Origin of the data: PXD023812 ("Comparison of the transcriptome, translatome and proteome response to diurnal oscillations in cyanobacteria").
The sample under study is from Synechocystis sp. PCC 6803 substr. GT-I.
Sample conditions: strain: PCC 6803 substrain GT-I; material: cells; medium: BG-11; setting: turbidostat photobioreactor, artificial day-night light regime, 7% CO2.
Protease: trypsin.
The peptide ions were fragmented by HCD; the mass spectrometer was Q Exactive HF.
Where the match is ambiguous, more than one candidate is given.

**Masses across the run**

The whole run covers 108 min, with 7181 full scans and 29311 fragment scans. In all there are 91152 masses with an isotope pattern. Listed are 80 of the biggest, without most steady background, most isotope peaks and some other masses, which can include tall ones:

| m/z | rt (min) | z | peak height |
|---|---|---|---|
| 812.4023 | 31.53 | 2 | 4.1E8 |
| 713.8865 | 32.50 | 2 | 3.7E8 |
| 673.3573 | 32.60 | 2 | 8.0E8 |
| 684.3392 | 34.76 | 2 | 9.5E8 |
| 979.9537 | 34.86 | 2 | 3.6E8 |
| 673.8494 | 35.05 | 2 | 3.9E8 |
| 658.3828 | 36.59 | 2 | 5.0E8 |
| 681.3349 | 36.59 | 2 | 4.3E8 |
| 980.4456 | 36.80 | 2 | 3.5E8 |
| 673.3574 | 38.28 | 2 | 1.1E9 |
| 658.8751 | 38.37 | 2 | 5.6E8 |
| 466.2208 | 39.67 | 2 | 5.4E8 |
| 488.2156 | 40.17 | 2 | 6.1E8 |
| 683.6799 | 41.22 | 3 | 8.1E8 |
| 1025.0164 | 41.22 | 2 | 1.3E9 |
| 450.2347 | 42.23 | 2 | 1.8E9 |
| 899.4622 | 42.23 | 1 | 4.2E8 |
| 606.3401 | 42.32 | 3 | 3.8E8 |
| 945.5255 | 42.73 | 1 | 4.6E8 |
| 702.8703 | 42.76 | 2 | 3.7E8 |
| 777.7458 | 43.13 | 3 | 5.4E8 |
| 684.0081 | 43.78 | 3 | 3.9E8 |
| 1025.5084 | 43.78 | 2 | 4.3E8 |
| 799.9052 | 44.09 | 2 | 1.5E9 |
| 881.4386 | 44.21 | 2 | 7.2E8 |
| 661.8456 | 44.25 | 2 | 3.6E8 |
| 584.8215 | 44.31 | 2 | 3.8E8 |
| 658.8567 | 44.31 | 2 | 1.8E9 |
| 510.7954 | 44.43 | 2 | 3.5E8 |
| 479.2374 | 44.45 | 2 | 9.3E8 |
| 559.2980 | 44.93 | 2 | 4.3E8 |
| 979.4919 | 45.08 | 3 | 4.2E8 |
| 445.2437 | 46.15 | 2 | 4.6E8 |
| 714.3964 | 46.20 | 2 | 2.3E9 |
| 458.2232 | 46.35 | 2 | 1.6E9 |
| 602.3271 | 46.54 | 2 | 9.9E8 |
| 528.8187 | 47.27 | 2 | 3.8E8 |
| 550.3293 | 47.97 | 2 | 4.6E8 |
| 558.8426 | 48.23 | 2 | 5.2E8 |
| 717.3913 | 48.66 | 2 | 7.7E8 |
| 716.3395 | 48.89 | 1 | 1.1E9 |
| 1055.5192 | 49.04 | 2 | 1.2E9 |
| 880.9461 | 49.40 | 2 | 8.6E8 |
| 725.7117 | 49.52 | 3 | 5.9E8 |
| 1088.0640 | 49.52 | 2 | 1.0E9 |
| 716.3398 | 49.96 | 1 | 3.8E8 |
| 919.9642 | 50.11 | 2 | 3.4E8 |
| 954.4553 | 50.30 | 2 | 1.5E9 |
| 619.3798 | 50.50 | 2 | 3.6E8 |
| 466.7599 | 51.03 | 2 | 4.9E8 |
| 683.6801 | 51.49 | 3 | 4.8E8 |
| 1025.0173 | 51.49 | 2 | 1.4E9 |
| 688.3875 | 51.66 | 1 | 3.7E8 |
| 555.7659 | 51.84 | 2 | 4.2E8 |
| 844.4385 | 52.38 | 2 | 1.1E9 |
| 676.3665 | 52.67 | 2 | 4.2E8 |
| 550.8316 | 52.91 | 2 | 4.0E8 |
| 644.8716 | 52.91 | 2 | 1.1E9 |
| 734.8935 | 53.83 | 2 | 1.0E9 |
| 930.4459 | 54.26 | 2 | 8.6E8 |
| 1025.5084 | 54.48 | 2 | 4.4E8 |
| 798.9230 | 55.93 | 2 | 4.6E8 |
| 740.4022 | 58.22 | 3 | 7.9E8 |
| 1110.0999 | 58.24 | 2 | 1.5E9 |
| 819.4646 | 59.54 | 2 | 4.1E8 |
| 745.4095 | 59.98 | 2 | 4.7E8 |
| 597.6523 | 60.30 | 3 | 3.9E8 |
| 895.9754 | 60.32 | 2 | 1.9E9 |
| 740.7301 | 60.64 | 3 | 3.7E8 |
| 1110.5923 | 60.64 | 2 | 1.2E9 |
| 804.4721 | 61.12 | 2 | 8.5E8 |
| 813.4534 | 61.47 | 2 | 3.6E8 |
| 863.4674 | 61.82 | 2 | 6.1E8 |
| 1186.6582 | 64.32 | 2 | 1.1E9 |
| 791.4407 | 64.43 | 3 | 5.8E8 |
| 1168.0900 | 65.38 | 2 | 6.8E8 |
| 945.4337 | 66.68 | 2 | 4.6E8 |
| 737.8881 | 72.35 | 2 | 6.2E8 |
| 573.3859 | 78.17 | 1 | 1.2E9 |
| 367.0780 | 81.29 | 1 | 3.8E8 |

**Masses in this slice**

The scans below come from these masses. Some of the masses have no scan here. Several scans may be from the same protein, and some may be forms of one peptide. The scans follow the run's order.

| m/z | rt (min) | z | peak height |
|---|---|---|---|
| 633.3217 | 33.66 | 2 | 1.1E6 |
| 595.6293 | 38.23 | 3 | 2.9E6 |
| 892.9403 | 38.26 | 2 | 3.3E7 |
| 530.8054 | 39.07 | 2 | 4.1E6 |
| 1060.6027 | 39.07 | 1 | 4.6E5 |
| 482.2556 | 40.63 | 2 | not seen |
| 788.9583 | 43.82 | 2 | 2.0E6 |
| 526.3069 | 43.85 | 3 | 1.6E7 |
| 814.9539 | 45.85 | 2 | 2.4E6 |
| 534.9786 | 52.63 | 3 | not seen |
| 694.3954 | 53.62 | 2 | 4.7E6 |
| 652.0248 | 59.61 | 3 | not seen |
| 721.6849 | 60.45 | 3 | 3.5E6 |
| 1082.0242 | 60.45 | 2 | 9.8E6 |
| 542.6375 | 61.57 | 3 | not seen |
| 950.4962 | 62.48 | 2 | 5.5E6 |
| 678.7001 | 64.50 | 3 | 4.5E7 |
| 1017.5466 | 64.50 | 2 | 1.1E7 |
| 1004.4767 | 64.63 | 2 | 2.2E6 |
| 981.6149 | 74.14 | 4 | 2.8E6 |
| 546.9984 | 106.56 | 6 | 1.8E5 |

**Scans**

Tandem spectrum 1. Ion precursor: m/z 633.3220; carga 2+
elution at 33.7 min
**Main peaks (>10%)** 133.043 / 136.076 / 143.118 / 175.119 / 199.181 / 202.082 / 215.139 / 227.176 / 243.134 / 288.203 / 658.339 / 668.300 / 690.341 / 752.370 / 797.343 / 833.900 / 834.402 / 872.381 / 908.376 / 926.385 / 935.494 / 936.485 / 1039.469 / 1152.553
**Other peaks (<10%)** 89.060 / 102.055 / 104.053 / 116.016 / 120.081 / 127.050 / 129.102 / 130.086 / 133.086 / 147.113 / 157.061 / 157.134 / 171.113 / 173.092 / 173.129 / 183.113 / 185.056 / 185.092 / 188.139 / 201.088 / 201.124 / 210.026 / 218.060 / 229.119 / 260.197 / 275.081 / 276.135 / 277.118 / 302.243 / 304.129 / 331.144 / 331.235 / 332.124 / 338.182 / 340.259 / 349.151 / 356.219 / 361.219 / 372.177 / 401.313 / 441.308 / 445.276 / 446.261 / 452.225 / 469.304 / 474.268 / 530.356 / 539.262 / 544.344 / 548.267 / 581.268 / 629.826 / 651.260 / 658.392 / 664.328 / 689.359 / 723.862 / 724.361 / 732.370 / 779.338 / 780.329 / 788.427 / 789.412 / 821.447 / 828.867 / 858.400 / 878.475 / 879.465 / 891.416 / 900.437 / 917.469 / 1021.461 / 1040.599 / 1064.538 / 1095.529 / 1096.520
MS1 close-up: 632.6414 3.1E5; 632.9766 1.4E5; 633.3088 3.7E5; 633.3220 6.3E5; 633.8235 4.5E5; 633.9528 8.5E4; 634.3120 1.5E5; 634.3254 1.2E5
Putative IDs: {"ILIEESENYR": "high"}
Protein: Slr1243 protein (slr1243, P73770)
Ions assigned:
* 102.055 = imm. E
* 136.076 = imm. Y
* 175.119 = y1
* 199.181 = a2
* 215.139 = int IE-28
* 227.176 = b2
* 243.134 = int IE
* 338.182 = y2
* 340.259 = b3
* 356.219 = int LIE
* 372.177 = int IEE
* 441.308 = a4
* 452.225 = y3
* 469.304 = b4
* 581.268 = y4
* 668.300 = y5
* 779.338 = y6-18
* 797.343 = y6
* 908.376 = y7-18
* 926.385 = y7
* 1021.461 = y8-18
* 1039.469 = y8
* 1152.553 = y9

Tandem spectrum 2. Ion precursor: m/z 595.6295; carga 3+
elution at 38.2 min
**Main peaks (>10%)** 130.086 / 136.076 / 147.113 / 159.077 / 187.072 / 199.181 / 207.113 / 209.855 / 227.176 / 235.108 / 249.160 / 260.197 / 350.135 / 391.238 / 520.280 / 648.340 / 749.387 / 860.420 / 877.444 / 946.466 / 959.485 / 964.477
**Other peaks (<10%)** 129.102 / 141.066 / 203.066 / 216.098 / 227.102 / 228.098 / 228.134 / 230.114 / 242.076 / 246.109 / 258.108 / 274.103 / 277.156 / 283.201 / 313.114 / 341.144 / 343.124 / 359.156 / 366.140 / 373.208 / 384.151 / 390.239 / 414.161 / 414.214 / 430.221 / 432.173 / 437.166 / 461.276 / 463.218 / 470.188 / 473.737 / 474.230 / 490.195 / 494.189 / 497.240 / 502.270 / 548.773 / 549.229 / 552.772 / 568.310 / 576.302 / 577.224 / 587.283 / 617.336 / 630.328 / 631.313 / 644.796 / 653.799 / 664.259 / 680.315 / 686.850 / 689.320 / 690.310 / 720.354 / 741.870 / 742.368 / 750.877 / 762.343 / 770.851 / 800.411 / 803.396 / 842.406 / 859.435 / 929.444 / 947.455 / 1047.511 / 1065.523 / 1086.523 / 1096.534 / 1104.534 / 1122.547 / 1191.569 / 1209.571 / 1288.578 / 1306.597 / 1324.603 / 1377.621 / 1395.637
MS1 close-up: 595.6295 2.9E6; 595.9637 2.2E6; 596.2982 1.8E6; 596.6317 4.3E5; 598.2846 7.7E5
Putative IDs: {"ILYADSGTSQTQEMLK": "high"}
Protein: Slr0244 protein (slr0244, P72700)
Ions assigned:
* 129.102 = y1-18
* 130.086 = y1-17
* 136.076 = imm. Y
* 141.066 = int GT-18
* 147.113 = y1
* 159.077 = int GT
* 187.072 = int AD
* 199.181 = a2
* 203.066 = int DS
* 207.113 = int YA-28
* 216.098 = int SQ
* 227.176 = b2
* 228.098 = int SGT-18
* 230.114 = int QT
* 235.108 = int YA
* 246.109 = int SGT
* 249.160 = int LY-28
* 258.108 = int QE
* 260.197 = y2
* 274.103 = int ADS
* 277.156 = int LY
* 341.144 = int TQE-18
* 350.135 = int YAD
* 359.156 = int TQE
* 390.239 = b3
* 391.238 = y3
* 430.221 = y7-18(2+)
* 437.166 = int YADS
* 461.276 = b4
* 463.218 = int LYAD
* 473.737 = y8-18(2+)
* 474.230 = y8-17(2+)
* 490.195 = int TQEM
* 502.270 = y4-18
* 520.280 = y4
* 552.772 = y10-18(2+)
* 576.302 = b5
* 630.328 = y5-18
* 631.313 = y5-17
* 648.340 = y5
* 653.799 = y12-18(2+)
* 689.320 = y13-18(2+)
* 720.354 = b7
* 749.387 = y6
* 770.851 = y14-18(2+)
* 803.396 = b8-18
* 859.435 = y7-18
* 860.420 = y7-17
* 877.444 = y7
* 946.466 = y8-18
* 947.455 = y8-17
* 964.477 = y8
* 1047.511 = y9-18
* 1065.523 = y9
* 1104.534 = y10-18
* 1122.547 = y10
* 1191.569 = y11-18
* 1209.571 = y11
* 1306.597 = y12-18
* 1324.603 = y12
* 1377.621 = b13-17
* 1395.637 = y13

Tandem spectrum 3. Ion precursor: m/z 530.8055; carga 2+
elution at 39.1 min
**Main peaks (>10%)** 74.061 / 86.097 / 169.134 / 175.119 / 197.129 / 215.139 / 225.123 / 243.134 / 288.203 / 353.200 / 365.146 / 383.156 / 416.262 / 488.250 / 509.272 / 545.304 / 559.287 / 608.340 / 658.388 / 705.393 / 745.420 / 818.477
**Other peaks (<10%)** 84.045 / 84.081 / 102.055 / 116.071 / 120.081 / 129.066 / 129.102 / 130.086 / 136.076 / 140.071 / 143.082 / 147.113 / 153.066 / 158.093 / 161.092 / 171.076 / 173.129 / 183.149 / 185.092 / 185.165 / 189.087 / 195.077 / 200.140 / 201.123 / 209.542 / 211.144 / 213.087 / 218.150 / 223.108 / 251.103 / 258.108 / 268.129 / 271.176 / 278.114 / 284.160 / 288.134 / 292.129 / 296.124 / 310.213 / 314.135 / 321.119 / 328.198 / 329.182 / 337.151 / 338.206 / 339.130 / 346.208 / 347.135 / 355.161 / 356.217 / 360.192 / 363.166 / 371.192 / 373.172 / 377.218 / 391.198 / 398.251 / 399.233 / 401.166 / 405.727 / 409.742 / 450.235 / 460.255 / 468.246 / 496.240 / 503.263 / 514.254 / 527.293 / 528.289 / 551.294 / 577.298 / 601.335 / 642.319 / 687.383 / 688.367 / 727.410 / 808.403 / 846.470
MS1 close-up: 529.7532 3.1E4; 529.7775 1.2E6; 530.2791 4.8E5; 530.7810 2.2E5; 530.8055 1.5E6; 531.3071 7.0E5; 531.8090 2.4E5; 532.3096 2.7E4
Putative IDs: {"ELLPVYQAK": "high"}
Protein: C4-dicarboxylase binding protein (dctP, P73589)
Ions assigned:
* 84.045 = imm. E-18
* 84.081 = imm. K-17
* 86.097 = imm. L/I
* 102.055 = a1
* 129.102 = y1-18
* 130.086 = y1-17
* 136.076 = imm. Y
* 147.113 = y1
* 169.134 = int PV-28
* 183.149 = int LP-28
* 197.129 = int PV
* 200.140 = y2-18
* 201.123 = y2-17
* 211.144 = int LP
* 215.139 = a2
* 218.150 = y2
* 225.123 = b2-18
* 243.134 = b2
* 292.129 = int YQ
* 310.213 = int LPV
* 328.198 = y3-18
* 329.182 = y3-17
* 338.206 = b3-18
* 346.208 = y3
* 353.200 = y6(2+)
* 356.217 = b3
* 360.192 = int PVY
* 363.166 = int YQA
* 391.198 = int VYQ
* 409.742 = y7(2+)
* 488.250 = int PVYQ
* 509.272 = y4
* 559.287 = int PVYQA
* 608.340 = y5
* 688.367 = y6-17
* 705.393 = y6
* 818.477 = y7

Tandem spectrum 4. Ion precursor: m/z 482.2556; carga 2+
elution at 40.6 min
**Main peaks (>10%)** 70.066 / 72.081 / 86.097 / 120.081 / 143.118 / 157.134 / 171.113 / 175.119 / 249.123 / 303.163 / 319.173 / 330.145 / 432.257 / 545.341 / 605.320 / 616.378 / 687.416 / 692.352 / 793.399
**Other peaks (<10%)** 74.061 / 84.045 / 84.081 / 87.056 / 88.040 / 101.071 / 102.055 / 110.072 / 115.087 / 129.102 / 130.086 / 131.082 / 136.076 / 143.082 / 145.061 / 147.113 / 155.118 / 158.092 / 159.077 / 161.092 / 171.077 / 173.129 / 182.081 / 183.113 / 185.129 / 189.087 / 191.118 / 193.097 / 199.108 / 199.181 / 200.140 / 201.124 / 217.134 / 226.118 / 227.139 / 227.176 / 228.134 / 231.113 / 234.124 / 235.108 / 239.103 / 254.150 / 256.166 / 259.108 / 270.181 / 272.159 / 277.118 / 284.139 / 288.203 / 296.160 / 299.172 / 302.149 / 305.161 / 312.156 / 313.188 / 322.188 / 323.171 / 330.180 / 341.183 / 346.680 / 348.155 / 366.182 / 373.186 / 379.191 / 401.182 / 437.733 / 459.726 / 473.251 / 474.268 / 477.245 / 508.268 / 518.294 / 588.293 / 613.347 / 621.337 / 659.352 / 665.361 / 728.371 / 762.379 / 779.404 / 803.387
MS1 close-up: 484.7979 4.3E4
Putative IDs: {"AVTSPWFR": "high"}
Protein: Bifunctional NAD(P)H-hydrate repair enzyme Nnr (nnr, P74217)
Ions assigned:
* 70.066 = imm. P
* 72.081 = imm. V
* 74.061 = imm. T
* 120.081 = imm. F
* 143.118 = a2
* 158.092 = y1-17
* 161.092 = int TS-28
* 171.077 = int TS-18
* 171.113 = b2
* 173.129 = int VT-28
* 175.119 = y1
* 183.113 = int VT-18
* 189.087 = int TS
* 201.124 = int VT
* 254.150 = b3-18
* 272.159 = b3
* 284.139 = int PW
* 303.163 = y4(2+)
* 305.161 = y2-17
* 322.188 = y2
* 341.183 = b4-18
* 346.680 = y5(2+)
* 437.733 = y7-18(2+)
* 473.251 = precursor-18(2+)
* 508.268 = y3
* 588.293 = y4-17
* 605.320 = y4
* 692.352 = y5
* 793.399 = y6

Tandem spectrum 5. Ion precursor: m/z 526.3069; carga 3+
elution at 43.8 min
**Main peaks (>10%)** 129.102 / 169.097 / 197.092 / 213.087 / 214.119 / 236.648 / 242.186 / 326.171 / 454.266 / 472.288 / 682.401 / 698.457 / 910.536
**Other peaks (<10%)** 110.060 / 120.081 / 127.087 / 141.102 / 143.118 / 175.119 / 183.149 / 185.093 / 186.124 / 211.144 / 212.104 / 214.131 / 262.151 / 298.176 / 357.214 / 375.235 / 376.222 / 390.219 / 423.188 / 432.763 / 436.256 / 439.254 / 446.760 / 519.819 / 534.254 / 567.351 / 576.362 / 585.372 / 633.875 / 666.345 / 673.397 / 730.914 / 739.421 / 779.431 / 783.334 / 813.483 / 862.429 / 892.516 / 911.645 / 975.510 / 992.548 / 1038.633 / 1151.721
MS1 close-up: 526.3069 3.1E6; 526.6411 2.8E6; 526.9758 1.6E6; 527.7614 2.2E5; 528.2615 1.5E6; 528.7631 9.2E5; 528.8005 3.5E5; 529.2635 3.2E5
Putative IDs: {"VNPDLKPDLLPLSR": "high"}
Protein: Slr0244 protein (slr0244, P72700)
Ions assigned:
* 175.119 = y1
* 183.149 = int LP-28
* 185.093 = int PD-28
* 186.124 = a2
* 197.092 = b2-17
* 211.144 = int LP
* 212.104 = int NP
* 213.087 = int PD
* 214.119 = b2
* 236.648 = y4(2+)
* 242.186 = int LK
* 262.151 = y2
* 298.176 = int PLS
* 326.171 = int PDL
* 357.214 = int DLK
* 375.235 = y3
* 439.254 = int PDLL
* 454.266 = int PDLK
* 472.288 = y4
* 519.819 = y9(2+)
* 576.362 = y10(2+)
* 585.372 = y5
* 633.875 = y11(2+)
* 666.345 = int PDLKPD
* 673.397 = y12-18(2+)
* 682.401 = y12(2+)
* 698.457 = y6
* 730.914 = y13-17(2+)
* 739.421 = y13(2+)
* 813.483 = y7
* 862.429 = b8-17
* 910.536 = y8
* 975.510 = b9-17
* 992.548 = b9
* 1038.633 = y9
* 1151.721 = y10

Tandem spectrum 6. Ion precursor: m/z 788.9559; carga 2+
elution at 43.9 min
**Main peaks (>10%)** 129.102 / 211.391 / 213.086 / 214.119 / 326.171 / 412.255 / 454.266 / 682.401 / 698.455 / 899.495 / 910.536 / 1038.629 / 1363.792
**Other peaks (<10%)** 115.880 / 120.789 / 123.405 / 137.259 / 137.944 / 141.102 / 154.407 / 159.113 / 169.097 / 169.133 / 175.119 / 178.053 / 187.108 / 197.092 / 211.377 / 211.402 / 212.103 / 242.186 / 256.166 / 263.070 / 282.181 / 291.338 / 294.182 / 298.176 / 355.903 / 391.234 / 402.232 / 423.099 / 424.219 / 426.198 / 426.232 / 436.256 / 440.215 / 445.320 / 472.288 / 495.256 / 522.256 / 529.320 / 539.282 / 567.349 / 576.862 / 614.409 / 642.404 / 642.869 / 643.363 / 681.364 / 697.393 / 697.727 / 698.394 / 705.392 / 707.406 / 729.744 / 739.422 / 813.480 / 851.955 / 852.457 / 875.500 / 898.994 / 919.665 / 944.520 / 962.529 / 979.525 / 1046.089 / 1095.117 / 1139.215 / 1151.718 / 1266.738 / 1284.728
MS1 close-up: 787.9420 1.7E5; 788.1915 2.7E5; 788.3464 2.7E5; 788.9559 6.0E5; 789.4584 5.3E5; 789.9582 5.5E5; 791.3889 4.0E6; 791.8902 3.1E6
Same neutral mass as scan 5, in a different charge state and at about the same time. Recurring here: scan 5's y4, y6, y7, y8, y9, y10, y12(2+) and y13(2+).
Putative IDs: {"VNPDLKPDLLPLSR": "high"}
Protein: Slr0244 protein (slr0244, P72700)
Ions assigned:
* 175.119 = y1
* 197.092 = b2-17
* 212.103 = int NP
* 213.086 = int PD
* 214.119 = b2
* 242.186 = int LK
* 298.176 = int PLS
* 326.171 = int PDL
* 426.198 = b4
* 440.215 = int NPDL
* 454.266 = int PDLK
* 472.288 = y4
* 522.256 = b5-17
* 539.282 = b5
* 682.401 = y12(2+)
* 698.455 = y6
* 739.422 = y13(2+)
* 813.480 = y7
* 910.536 = y8
* 1038.629 = y9
* 1151.718 = y10
* 1266.738 = y11
* 1363.792 = y12

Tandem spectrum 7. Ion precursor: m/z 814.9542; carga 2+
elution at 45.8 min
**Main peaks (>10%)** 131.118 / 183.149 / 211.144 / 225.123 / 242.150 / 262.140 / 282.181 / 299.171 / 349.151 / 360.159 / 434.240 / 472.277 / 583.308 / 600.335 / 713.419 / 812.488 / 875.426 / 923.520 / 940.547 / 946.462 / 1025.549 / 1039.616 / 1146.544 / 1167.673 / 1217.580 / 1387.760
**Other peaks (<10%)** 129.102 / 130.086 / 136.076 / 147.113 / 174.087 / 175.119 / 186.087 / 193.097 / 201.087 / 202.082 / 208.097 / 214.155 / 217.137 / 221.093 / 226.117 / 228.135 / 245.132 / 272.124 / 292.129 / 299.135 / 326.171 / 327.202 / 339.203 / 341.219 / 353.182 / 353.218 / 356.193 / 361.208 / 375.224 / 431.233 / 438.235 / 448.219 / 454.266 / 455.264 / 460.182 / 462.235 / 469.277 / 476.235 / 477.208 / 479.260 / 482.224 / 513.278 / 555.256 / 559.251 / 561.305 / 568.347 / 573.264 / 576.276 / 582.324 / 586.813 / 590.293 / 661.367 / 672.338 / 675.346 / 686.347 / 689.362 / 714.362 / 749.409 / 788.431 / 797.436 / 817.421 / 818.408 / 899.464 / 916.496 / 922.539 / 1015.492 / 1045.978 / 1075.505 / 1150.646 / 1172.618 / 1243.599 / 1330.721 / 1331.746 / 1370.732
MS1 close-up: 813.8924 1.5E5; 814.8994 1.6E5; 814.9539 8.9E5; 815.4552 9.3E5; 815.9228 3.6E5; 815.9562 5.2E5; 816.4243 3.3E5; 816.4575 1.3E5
Putative IDs: {"LQGYQVQVLQPLDK": "high"}
Protein: Bifunctional NAD(P)H-hydrate repair enzyme Nnr (nnr, P74217)
Ions assigned:
* 129.102 = y1-18
* 130.086 = y1-17
* 136.076 = imm. Y
* 147.113 = y1
* 183.149 = int PL-28
* 186.087 = int QG
* 193.097 = int GY-28
* 211.144 = int PL
* 214.155 = a2
* 221.093 = int GY
* 225.123 = b2-17
* 226.117 = int QP
* 228.135 = int QV
* 242.150 = b2
* 262.140 = y2
* 292.129 = int YQ
* 299.171 = b3
* 326.171 = int PLD
* 327.202 = int VQV
* 339.203 = int LQP
* 341.219 = int QVL
* 349.151 = int QGY
* 356.193 = int QVQ
* 375.224 = y3
* 434.240 = a4
* 448.219 = int GYQV
* 454.266 = y4-18
* 455.264 = int QVQV
* 462.235 = b4
* 469.277 = int QVLQ
* 472.277 = y4
* 477.208 = int QGYQ
* 573.264 = b5-17
* 582.324 = y5-18
* 583.308 = y5-17
* 590.293 = b5
* 600.335 = y5
* 661.367 = a6
* 672.338 = b6-17
* 689.362 = b6
* 713.419 = y6
* 749.409 = y13-18(2+)
* 812.488 = y7
* 817.421 = b7
* 899.464 = b8-17
* 916.496 = b8
* 922.539 = y8-18
* 923.520 = y8-17
* 940.547 = y8
* 1039.616 = y9
* 1150.646 = y10-17
* 1167.673 = y10
* 1370.732 = y12-17
* 1387.760 = y12

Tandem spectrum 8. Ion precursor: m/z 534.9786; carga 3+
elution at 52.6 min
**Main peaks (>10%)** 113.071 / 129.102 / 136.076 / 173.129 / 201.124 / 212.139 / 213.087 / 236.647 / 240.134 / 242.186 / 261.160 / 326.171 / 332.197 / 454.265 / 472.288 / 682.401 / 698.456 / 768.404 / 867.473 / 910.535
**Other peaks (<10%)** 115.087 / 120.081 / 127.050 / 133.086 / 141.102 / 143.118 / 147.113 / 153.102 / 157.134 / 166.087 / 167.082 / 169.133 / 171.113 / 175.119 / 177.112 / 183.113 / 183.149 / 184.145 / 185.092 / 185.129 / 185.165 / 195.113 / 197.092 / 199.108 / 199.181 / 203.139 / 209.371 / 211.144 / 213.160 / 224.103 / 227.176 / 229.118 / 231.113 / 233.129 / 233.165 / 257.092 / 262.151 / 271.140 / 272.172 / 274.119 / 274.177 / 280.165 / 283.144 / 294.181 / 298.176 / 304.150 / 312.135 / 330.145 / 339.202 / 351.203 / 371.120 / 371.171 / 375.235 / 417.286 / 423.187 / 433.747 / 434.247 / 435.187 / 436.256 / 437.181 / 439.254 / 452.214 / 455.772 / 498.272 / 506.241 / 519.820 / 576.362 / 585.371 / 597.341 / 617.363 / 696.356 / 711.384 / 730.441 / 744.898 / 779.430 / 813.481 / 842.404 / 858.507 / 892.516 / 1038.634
Compared with scan 5, this peptide measures about 26.02 Da heavier. Recurring here: that scan's y5, y6, y7, y8, y9, y9(2+), y10(2+) and y12(2+). Moved by the same mass: that scan's b2 to 240.134.
Putative IDs: {"[Delta:H(2)C(2)]-VNPDLKPDLLPLSR": "medium"}
Protein: Slr0244 protein (slr0244, P72700), if the peptide is right
Ions assigned:
* 175.119 = y1
* 212.139 = a2
* 236.647 = y4(2+)
* 240.134 = b2
* 262.151 = y2
* 280.165 = int PLS-18
* 298.176 = int PLS
* 326.171 = int PDL
* 375.235 = y3
* 435.187 = b4-17
* 439.254 = int PDLL
* 452.214 = b4
* 454.265 = int PDLK
* 455.772 = y8(2+)
* 472.288 = y4
* 519.820 = y9(2+)
* 576.362 = y10(2+)
* 585.371 = y5
* 682.401 = y12(2+)
* 698.456 = y6
* 813.481 = y7
* 910.535 = y8
* 1038.634 = y9

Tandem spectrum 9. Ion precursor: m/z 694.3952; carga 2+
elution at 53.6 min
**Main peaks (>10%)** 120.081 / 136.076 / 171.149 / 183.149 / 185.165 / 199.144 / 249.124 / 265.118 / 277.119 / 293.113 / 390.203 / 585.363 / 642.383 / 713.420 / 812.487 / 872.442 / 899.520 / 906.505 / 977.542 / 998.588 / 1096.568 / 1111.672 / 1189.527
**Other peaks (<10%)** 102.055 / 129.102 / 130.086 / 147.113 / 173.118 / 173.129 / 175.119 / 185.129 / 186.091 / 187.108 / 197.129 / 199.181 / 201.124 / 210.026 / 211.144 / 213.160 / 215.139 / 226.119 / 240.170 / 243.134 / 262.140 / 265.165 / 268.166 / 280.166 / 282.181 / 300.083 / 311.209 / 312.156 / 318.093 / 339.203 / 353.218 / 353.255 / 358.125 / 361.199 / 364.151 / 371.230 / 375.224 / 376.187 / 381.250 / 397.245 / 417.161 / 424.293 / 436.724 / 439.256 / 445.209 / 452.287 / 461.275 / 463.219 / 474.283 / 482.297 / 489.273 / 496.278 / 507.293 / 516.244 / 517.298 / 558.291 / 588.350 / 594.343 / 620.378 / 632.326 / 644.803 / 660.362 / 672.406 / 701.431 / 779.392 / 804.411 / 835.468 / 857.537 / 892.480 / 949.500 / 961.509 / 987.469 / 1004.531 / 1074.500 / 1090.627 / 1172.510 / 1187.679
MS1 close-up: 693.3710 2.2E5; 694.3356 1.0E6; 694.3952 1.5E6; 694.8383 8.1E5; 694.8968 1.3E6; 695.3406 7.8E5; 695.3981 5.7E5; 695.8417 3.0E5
Putative IDs: {"FEIVSVAGPIIDK": "high"}
Protein: C4-dicarboxylase binding protein (dctP, P73589)
Ions assigned:
* 102.055 = imm. E
* 120.081 = imm. F
* 129.102 = y1-18
* 130.086 = y1-17
* 147.113 = y1
* 183.149 = int PI-28
* 185.165 = int IV-28
* 187.108 = int VS
* 211.144 = int PI
* 213.160 = int IV
* 215.139 = int EI-28
* 226.119 = int AGP
* 243.134 = int EI
* 249.124 = a2
* 262.140 = y2
* 268.166 = int GPI
* 277.119 = b2
* 339.203 = int AGPI
* 375.224 = y3
* 381.250 = int GPII
* 390.203 = b3
* 439.256 = int PIID
* 461.275 = a4
* 489.273 = b4
* 558.291 = b5-18
* 585.363 = y5
* 642.383 = y6
* 713.420 = y7
* 812.487 = y8
* 899.520 = y9
* 998.588 = y10
* 1111.672 = y11

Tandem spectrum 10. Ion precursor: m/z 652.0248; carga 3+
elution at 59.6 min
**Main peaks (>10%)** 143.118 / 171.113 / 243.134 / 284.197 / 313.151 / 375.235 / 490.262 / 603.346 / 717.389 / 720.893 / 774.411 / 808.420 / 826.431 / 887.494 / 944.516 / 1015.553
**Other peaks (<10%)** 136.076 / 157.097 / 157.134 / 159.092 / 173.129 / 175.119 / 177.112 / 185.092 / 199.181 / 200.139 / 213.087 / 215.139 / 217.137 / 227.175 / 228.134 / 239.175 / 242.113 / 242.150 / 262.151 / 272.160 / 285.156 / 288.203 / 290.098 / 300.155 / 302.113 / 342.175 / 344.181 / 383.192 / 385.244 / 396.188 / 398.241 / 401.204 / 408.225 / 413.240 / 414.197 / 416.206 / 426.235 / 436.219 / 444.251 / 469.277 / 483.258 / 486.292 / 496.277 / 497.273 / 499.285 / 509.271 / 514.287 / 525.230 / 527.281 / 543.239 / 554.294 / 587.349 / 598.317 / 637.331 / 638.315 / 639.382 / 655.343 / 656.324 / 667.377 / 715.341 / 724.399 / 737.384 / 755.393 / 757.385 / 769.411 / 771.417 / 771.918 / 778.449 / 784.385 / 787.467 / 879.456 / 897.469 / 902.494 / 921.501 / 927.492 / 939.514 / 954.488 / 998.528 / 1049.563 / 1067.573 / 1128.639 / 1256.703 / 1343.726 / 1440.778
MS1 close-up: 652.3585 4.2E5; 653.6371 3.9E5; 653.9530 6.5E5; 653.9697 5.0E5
Putative IDs: {"GLLETPSGAIAGLGNLDLSR": "high"}
Protein: Bifunctional NAD(P)H-hydrate repair enzyme Nnr (nnr, P74217)
Ions assigned:
* 143.118 = a2
* 157.097 = int PS-28
* 171.113 = b2
* 175.119 = y1
* 185.092 = int PS
* 199.181 = int LL-28
* 200.139 = int NL-28
* 215.139 = int LE-28
* 227.175 = int LL
* 228.134 = int NL
* 242.113 = int PSG
* 242.150 = int GAI
* 243.134 = int LE
* 262.151 = y2
* 284.197 = b3
* 285.156 = int LGN
* 313.151 = int PSGA
* 342.175 = int GLGN
* 344.181 = int LET
* 375.235 = y3
* 385.244 = a4
* 398.241 = int LGNL
* 413.240 = b4
* 426.235 = int PSGAI
* 444.251 = y8(2+)
* 486.292 = a5
* 490.262 = y4
* 496.277 = b5-18
* 497.273 = int PSGAIA
* 514.287 = b5
* 603.346 = y5
* 717.389 = y6
* 720.893 = y15(2+)
* 737.384 = b8-18
* 755.393 = b8
* 757.385 = y7-17
* 771.417 = y16(2+)
* 771.918 = y16(2+) iso1
* 774.411 = y7
* 808.420 = b9-18
* 826.431 = b9
* 887.494 = y8
* 921.501 = b10-18
* 927.492 = y9-17
* 939.514 = b10
* 944.516 = y9
* 998.528 = y10-17
* 1015.553 = y10
* 1049.563 = b12-18
* 1067.573 = b12
* 1128.639 = y11
* 1256.703 = y13
* 1343.726 = y14
* 1440.778 = y15

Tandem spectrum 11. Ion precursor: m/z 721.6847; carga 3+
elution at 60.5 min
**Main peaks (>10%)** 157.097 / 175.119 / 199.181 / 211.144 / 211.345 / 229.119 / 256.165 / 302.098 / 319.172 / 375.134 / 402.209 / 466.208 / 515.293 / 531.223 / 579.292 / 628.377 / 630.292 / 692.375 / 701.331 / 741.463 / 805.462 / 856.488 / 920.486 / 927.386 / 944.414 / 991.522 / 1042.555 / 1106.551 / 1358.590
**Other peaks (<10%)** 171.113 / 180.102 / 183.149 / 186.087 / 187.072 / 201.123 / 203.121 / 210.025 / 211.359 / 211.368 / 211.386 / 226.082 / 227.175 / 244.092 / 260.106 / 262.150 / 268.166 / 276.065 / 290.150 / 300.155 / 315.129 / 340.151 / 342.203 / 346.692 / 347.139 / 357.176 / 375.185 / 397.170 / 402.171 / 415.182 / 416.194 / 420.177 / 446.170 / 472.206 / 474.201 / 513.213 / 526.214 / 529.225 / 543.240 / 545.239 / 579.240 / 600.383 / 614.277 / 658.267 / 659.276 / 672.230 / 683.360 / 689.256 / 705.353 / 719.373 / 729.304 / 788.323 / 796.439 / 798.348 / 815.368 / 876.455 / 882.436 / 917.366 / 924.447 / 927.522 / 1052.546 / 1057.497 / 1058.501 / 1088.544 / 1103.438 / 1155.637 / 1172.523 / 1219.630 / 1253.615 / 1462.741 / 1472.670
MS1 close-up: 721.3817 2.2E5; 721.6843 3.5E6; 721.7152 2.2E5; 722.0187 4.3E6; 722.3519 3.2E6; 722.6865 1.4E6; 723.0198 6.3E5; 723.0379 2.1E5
Putative IDs: {"GVVC[Carbamidomethyl]DVANEIDADLIIM[Oxidation]GSR": "high"}
Protein: Slr0244 protein (slr0244, P72700)
Ions assigned:
* 157.097 = b2
* 171.113 = int VA
* 175.119 = y1
* 186.087 = int AN
* 187.072 = int DA
* 199.181 = int LI-28
* 201.123 = int ID-28
* 226.082 = int NE-18
* 227.175 = int LI
* 229.119 = int ID
* 244.092 = int NE
* 256.165 = b3
* 260.106 = int VC[Carbamidomethyl]
* 262.150 = y2
* 276.065 = int C[Carbamidomethyl]D
* 290.150 = y5(2+)
* 300.155 = int IDA
* 302.098 = int DAD
* 315.129 = int ANE
* 319.172 = y3
* 342.203 = int DLI
* 346.692 = y6(2+)
* 357.176 = int NEI
* 375.134 = int VC[Carbamidomethyl]D
* 402.209 = y4-64
* 415.182 = int IDAD
* 416.194 = b4
* 446.170 = int C[Carbamidomethyl]DVA
* 466.208 = y4
* 472.206 = int NEID
* 474.201 = int VVC[Carbamidomethyl]D
* 513.213 = b5-18
* 515.293 = y5-64
* 531.223 = b5
* 579.292 = y5
* 628.377 = y6-64
* 630.292 = b6
* 692.375 = y6
* 701.331 = b7
* 741.463 = y7-64
* 798.348 = b8-17
* 805.462 = y7
* 815.368 = b8
* 856.488 = y8-64
* 920.486 = y8
* 927.386 = b9-17
* 927.522 = y9-64
* 944.414 = b9
* 991.522 = y9
* 1042.555 = y10-64
* 1057.497 = b10
* 1058.501 = b10 iso1
* 1088.544 = y10-18
* 1106.551 = y10
* 1155.637 = y11-64
* 1172.523 = b11
* 1219.630 = y11
* 1358.590 = b13

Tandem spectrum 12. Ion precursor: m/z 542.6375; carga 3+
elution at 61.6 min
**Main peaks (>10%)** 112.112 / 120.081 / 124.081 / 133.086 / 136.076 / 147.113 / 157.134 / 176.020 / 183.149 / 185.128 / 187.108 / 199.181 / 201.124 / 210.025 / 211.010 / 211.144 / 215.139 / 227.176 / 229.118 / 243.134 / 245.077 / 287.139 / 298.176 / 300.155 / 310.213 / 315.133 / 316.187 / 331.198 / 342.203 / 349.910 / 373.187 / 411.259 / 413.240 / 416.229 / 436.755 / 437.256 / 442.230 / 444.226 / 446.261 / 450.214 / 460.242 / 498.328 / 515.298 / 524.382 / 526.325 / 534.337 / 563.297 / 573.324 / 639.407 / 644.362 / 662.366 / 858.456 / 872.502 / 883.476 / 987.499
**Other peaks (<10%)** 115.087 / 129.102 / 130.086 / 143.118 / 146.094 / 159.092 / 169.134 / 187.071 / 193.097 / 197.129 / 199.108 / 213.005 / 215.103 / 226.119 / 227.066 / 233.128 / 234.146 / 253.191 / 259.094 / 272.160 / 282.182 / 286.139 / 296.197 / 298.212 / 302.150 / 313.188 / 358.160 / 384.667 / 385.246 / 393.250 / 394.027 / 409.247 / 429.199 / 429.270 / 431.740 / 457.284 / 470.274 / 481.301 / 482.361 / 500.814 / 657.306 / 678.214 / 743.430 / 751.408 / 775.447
Putative IDs: {"ILADLLEDVAIEPSK": "high"}
Protein: Slr0244 protein (slr0244, P72700)
Ions assigned:
* 129.102 = y1-18
* 130.086 = y1-17
* 147.113 = y1
* 199.181 = a2
* 227.176 = b2
* 234.146 = y2
* 286.139 = int DVA
* 298.212 = b3
* 300.155 = int LAD
* 313.188 = y3-18
* 331.198 = y3
* 342.203 = int DLL
* 358.160 = int LED
* 385.246 = a4
* 413.240 = b4
* 442.230 = y4-18
* 460.242 = y4
* 498.328 = a5
* 526.325 = b5
* 573.324 = y5
* 639.407 = b6
* 644.362 = y6
* 743.430 = y7
* 858.456 = y8
* 883.476 = b8
* 987.499 = y9

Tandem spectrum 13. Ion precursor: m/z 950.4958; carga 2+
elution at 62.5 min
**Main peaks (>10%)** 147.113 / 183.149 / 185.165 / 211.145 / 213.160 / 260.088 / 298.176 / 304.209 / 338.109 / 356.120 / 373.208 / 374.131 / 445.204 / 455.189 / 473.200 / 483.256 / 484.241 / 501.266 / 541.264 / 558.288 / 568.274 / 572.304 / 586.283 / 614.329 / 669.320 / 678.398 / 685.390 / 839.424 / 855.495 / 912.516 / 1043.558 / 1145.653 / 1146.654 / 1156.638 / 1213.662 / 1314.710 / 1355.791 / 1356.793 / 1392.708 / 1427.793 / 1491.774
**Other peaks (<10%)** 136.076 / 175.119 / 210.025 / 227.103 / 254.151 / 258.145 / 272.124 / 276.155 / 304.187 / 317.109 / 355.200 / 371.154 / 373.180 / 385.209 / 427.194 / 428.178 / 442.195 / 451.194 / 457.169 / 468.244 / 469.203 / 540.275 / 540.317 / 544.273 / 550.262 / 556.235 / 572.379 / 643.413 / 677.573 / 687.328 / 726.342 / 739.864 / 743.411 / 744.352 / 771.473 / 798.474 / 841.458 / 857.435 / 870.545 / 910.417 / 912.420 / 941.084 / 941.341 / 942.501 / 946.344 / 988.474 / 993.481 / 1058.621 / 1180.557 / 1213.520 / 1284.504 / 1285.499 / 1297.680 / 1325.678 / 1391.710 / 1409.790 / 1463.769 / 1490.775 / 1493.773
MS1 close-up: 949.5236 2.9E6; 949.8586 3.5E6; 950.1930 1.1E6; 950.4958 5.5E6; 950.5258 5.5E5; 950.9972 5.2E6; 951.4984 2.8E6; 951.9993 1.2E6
Putative IDs: {"GGSGDVLTGLMGGILAQPEK": "high"}
Protein: Bifunctional NAD(P)H-hydrate repair enzyme Nnr (nnr, P74217)
Ions assigned:
* 147.113 = y1
* 185.165 = int VL-28
* 213.160 = int VL
* 227.103 = int PE
* 258.145 = y2-18
* 260.088 = int SGD
* 272.124 = int GDV
* 276.155 = y2
* 317.109 = int GSGD
* 355.200 = y3-18
* 356.120 = b5-18
* 373.208 = y3
* 374.131 = b5
* 385.209 = int GDVL
* 445.204 = a6
* 455.189 = b6-18
* 473.200 = b6
* 483.256 = y4-18
* 484.241 = y4-17
* 501.266 = y4
* 558.288 = a7
* 568.274 = b7-18
* 572.304 = y5
* 586.283 = b7
* 669.320 = b8-18
* 685.390 = y6
* 687.328 = b8
* 726.342 = b9-18
* 744.352 = b9
* 798.474 = y7
* 839.424 = b10-18
* 855.495 = y8
* 857.435 = b10
* 912.516 = y9
* 988.474 = b11
* 1043.558 = y10
* 1156.638 = y11
* 1213.662 = y12
* 1297.680 = y13-17
* 1314.710 = y13
* 1409.790 = y14-18
* 1427.793 = y14

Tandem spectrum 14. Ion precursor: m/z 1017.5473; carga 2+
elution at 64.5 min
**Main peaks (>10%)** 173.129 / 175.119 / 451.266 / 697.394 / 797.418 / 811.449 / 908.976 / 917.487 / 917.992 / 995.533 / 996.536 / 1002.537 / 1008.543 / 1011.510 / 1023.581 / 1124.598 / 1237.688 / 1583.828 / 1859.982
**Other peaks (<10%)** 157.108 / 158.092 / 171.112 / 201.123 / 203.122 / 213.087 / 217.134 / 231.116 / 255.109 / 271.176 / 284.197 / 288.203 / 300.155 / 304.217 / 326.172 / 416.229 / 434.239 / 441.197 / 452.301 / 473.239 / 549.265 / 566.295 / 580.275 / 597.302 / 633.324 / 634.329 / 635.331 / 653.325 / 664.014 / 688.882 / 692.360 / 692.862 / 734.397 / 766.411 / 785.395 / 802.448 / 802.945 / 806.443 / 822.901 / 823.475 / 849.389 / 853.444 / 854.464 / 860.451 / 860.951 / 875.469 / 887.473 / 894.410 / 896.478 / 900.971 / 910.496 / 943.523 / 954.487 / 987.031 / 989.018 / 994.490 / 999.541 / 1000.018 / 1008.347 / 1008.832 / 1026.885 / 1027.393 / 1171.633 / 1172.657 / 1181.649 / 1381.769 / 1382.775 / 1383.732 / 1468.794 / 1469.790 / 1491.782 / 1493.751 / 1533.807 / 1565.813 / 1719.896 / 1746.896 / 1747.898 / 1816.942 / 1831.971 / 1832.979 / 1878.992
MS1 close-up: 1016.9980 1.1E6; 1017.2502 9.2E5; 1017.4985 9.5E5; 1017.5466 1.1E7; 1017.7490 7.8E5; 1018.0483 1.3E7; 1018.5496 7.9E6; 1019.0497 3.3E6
Putative IDs: {"SLPDLDRLLGTSLSDYIR": "high"}
Protein: Slr0244 protein (slr0244, P72700)
Ions assigned:
* 157.108 = y1-18
* 158.092 = y1-17
* 171.112 = int LG
* 173.129 = a2
* 175.119 = y1
* 201.123 = b2
* 213.087 = int PD
* 271.176 = y2-17
* 284.197 = int LLG
* 288.203 = y2
* 326.172 = int LPD
* 434.239 = y3-17
* 441.197 = int PDLD
* 451.266 = y3
* 549.265 = y4-17
* 566.295 = y4
* 597.302 = int PDLDR
* 653.325 = y5
* 688.882 = y12-17(2+)
* 697.394 = y12(2+)
* 766.411 = y6
* 797.418 = b7
* 802.448 = y14-18(2+)
* 802.945 = y14-17(2+)
* 811.449 = y14(2+)
* 853.444 = y7
* 860.451 = y15-17(2+)
* 860.951 = y15-17(2+) iso1
* 908.976 = y16-17(2+)
* 910.496 = b8
* 917.487 = y16(2+)
* 917.992 = y16(2+) iso1
* 954.487 = y8
* 994.490 = y9-17
* 1008.543 = precursor-18(2+)
* 1011.510 = y9
* 1023.581 = b9
* 1124.598 = y10
* 1181.649 = b11
* 1237.688 = y11
* 1381.769 = b13
* 1468.794 = b14
* 1469.790 = b14 iso1
* 1491.782 = y13-17
* 1565.813 = b15-18
* 1583.828 = b15
* 1719.896 = y15-17
* 1746.896 = b16
* 1816.942 = y16-17
* 1831.971 = a17
* 1832.979 = a17 iso1
* 1859.982 = b17

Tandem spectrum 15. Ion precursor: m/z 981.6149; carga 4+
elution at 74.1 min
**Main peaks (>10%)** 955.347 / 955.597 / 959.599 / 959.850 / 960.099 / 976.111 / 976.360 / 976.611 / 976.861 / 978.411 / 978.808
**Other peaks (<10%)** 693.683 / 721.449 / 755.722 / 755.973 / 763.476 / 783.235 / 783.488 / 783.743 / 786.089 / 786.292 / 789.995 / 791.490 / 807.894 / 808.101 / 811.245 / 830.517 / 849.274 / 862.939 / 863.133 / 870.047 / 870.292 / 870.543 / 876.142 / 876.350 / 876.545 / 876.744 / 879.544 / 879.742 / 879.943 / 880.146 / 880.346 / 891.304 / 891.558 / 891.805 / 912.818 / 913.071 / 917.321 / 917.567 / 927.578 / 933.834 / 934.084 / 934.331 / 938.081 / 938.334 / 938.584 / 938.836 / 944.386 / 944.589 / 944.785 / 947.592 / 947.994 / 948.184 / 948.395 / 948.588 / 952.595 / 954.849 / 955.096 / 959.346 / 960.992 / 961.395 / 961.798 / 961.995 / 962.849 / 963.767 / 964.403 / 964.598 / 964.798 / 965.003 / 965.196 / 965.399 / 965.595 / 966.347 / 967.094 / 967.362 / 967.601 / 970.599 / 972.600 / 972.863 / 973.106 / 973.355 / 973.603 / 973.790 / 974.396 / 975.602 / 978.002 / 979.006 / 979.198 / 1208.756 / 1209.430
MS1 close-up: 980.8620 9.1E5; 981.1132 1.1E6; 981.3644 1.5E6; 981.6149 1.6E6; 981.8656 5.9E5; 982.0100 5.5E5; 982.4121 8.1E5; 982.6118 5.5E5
Putative IDs: no peptide assigned

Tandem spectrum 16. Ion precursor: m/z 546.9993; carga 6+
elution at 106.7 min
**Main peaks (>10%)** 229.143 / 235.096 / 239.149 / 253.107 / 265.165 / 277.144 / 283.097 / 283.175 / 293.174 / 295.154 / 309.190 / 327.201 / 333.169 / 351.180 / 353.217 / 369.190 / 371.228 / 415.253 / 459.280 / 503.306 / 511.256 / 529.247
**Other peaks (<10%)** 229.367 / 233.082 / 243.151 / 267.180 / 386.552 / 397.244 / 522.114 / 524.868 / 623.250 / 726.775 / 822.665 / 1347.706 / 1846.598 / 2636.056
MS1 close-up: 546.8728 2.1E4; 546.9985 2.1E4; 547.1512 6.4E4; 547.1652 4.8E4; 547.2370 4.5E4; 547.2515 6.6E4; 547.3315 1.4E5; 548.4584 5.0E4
Putative IDs: none found

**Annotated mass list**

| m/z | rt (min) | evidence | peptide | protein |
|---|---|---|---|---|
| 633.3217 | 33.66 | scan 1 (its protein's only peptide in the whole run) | ILIEESENYR | Slr1243 protein (P73770) (rests on one peptide) |
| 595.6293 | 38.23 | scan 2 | ILYADSGTSQTQEMLK | Slr0244 protein (P72700) |
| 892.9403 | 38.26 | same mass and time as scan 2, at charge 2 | ILYADSGTSQTQEMLK | Slr0244 protein (P72700) |
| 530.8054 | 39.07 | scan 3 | ELLPVYQAK | dctP |
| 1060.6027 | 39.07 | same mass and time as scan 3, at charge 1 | ELLPVYQAK | dctP |
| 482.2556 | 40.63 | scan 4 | AVTSPWFR | nnr |
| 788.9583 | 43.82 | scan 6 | VNPDLKPDLLPLSR | Slr0244 protein (P72700) |
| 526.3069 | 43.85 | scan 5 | VNPDLKPDLLPLSR | Slr0244 protein (P72700) |
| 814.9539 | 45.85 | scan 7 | LQGYQVQVLQPLDK | nnr |
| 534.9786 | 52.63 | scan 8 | [Delta:H(2)C(2)]-VNPDLKPDLLPLSR (uncertain) | Slr0244 protein (P72700), if the peptide is right |
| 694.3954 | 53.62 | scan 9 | FEIVSVAGPIIDK | dctP |
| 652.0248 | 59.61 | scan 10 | GLLETPSGAIAGLGNLDLSR | nnr |
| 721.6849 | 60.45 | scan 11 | GVVC[Carbamidomethyl]DVANEIDADLIIM[Oxidation]GSR | Slr0244 protein (P72700) |
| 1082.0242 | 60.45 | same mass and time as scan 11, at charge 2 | GVVC[Carbamidomethyl]DVANEIDADLIIM[Oxidation]GSR | Slr0244 protein (P72700) |
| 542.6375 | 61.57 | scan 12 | ILADLLEDVAIEPSK | Slr0244 protein (P72700) |
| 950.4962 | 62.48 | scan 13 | GGSGDVLTGLMGGILAQPEK | nnr |
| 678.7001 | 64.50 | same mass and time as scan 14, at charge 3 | SLPDLDRLLGTSLSDYIR | Slr0244 protein (P72700) |
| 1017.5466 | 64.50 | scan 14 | SLPDLDRLLGTSLSDYIR | Slr0244 protein (P72700) |
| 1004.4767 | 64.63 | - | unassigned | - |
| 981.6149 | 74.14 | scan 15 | unassigned | - |
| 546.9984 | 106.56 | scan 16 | unassigned | - |

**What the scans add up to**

- Scans 2, 5, 6, 11, 12 and 14: 5 peptides of Slr0244 protein (slr0244, P72700). These scans cover residues 5-20, 58-72, 84-103, 177-190 and 252-269 of its 284 residues. Scan 8 may belong here too.
- Scans 3 and 9: 2 peptides of C4-dicarboxylase binding protein (dctP, P73589). These scans cover residues 114-126 and 293-301 of its 369 residues.
- Scans 4, 7, 10 and 13: 4 peptides of Bifunctional NAD(P)H-hydrate repair enzyme Nnr (nnr, P74217). These scans cover residues 2-9, 80-93, 305-324 and 443-462 of its 524 residues.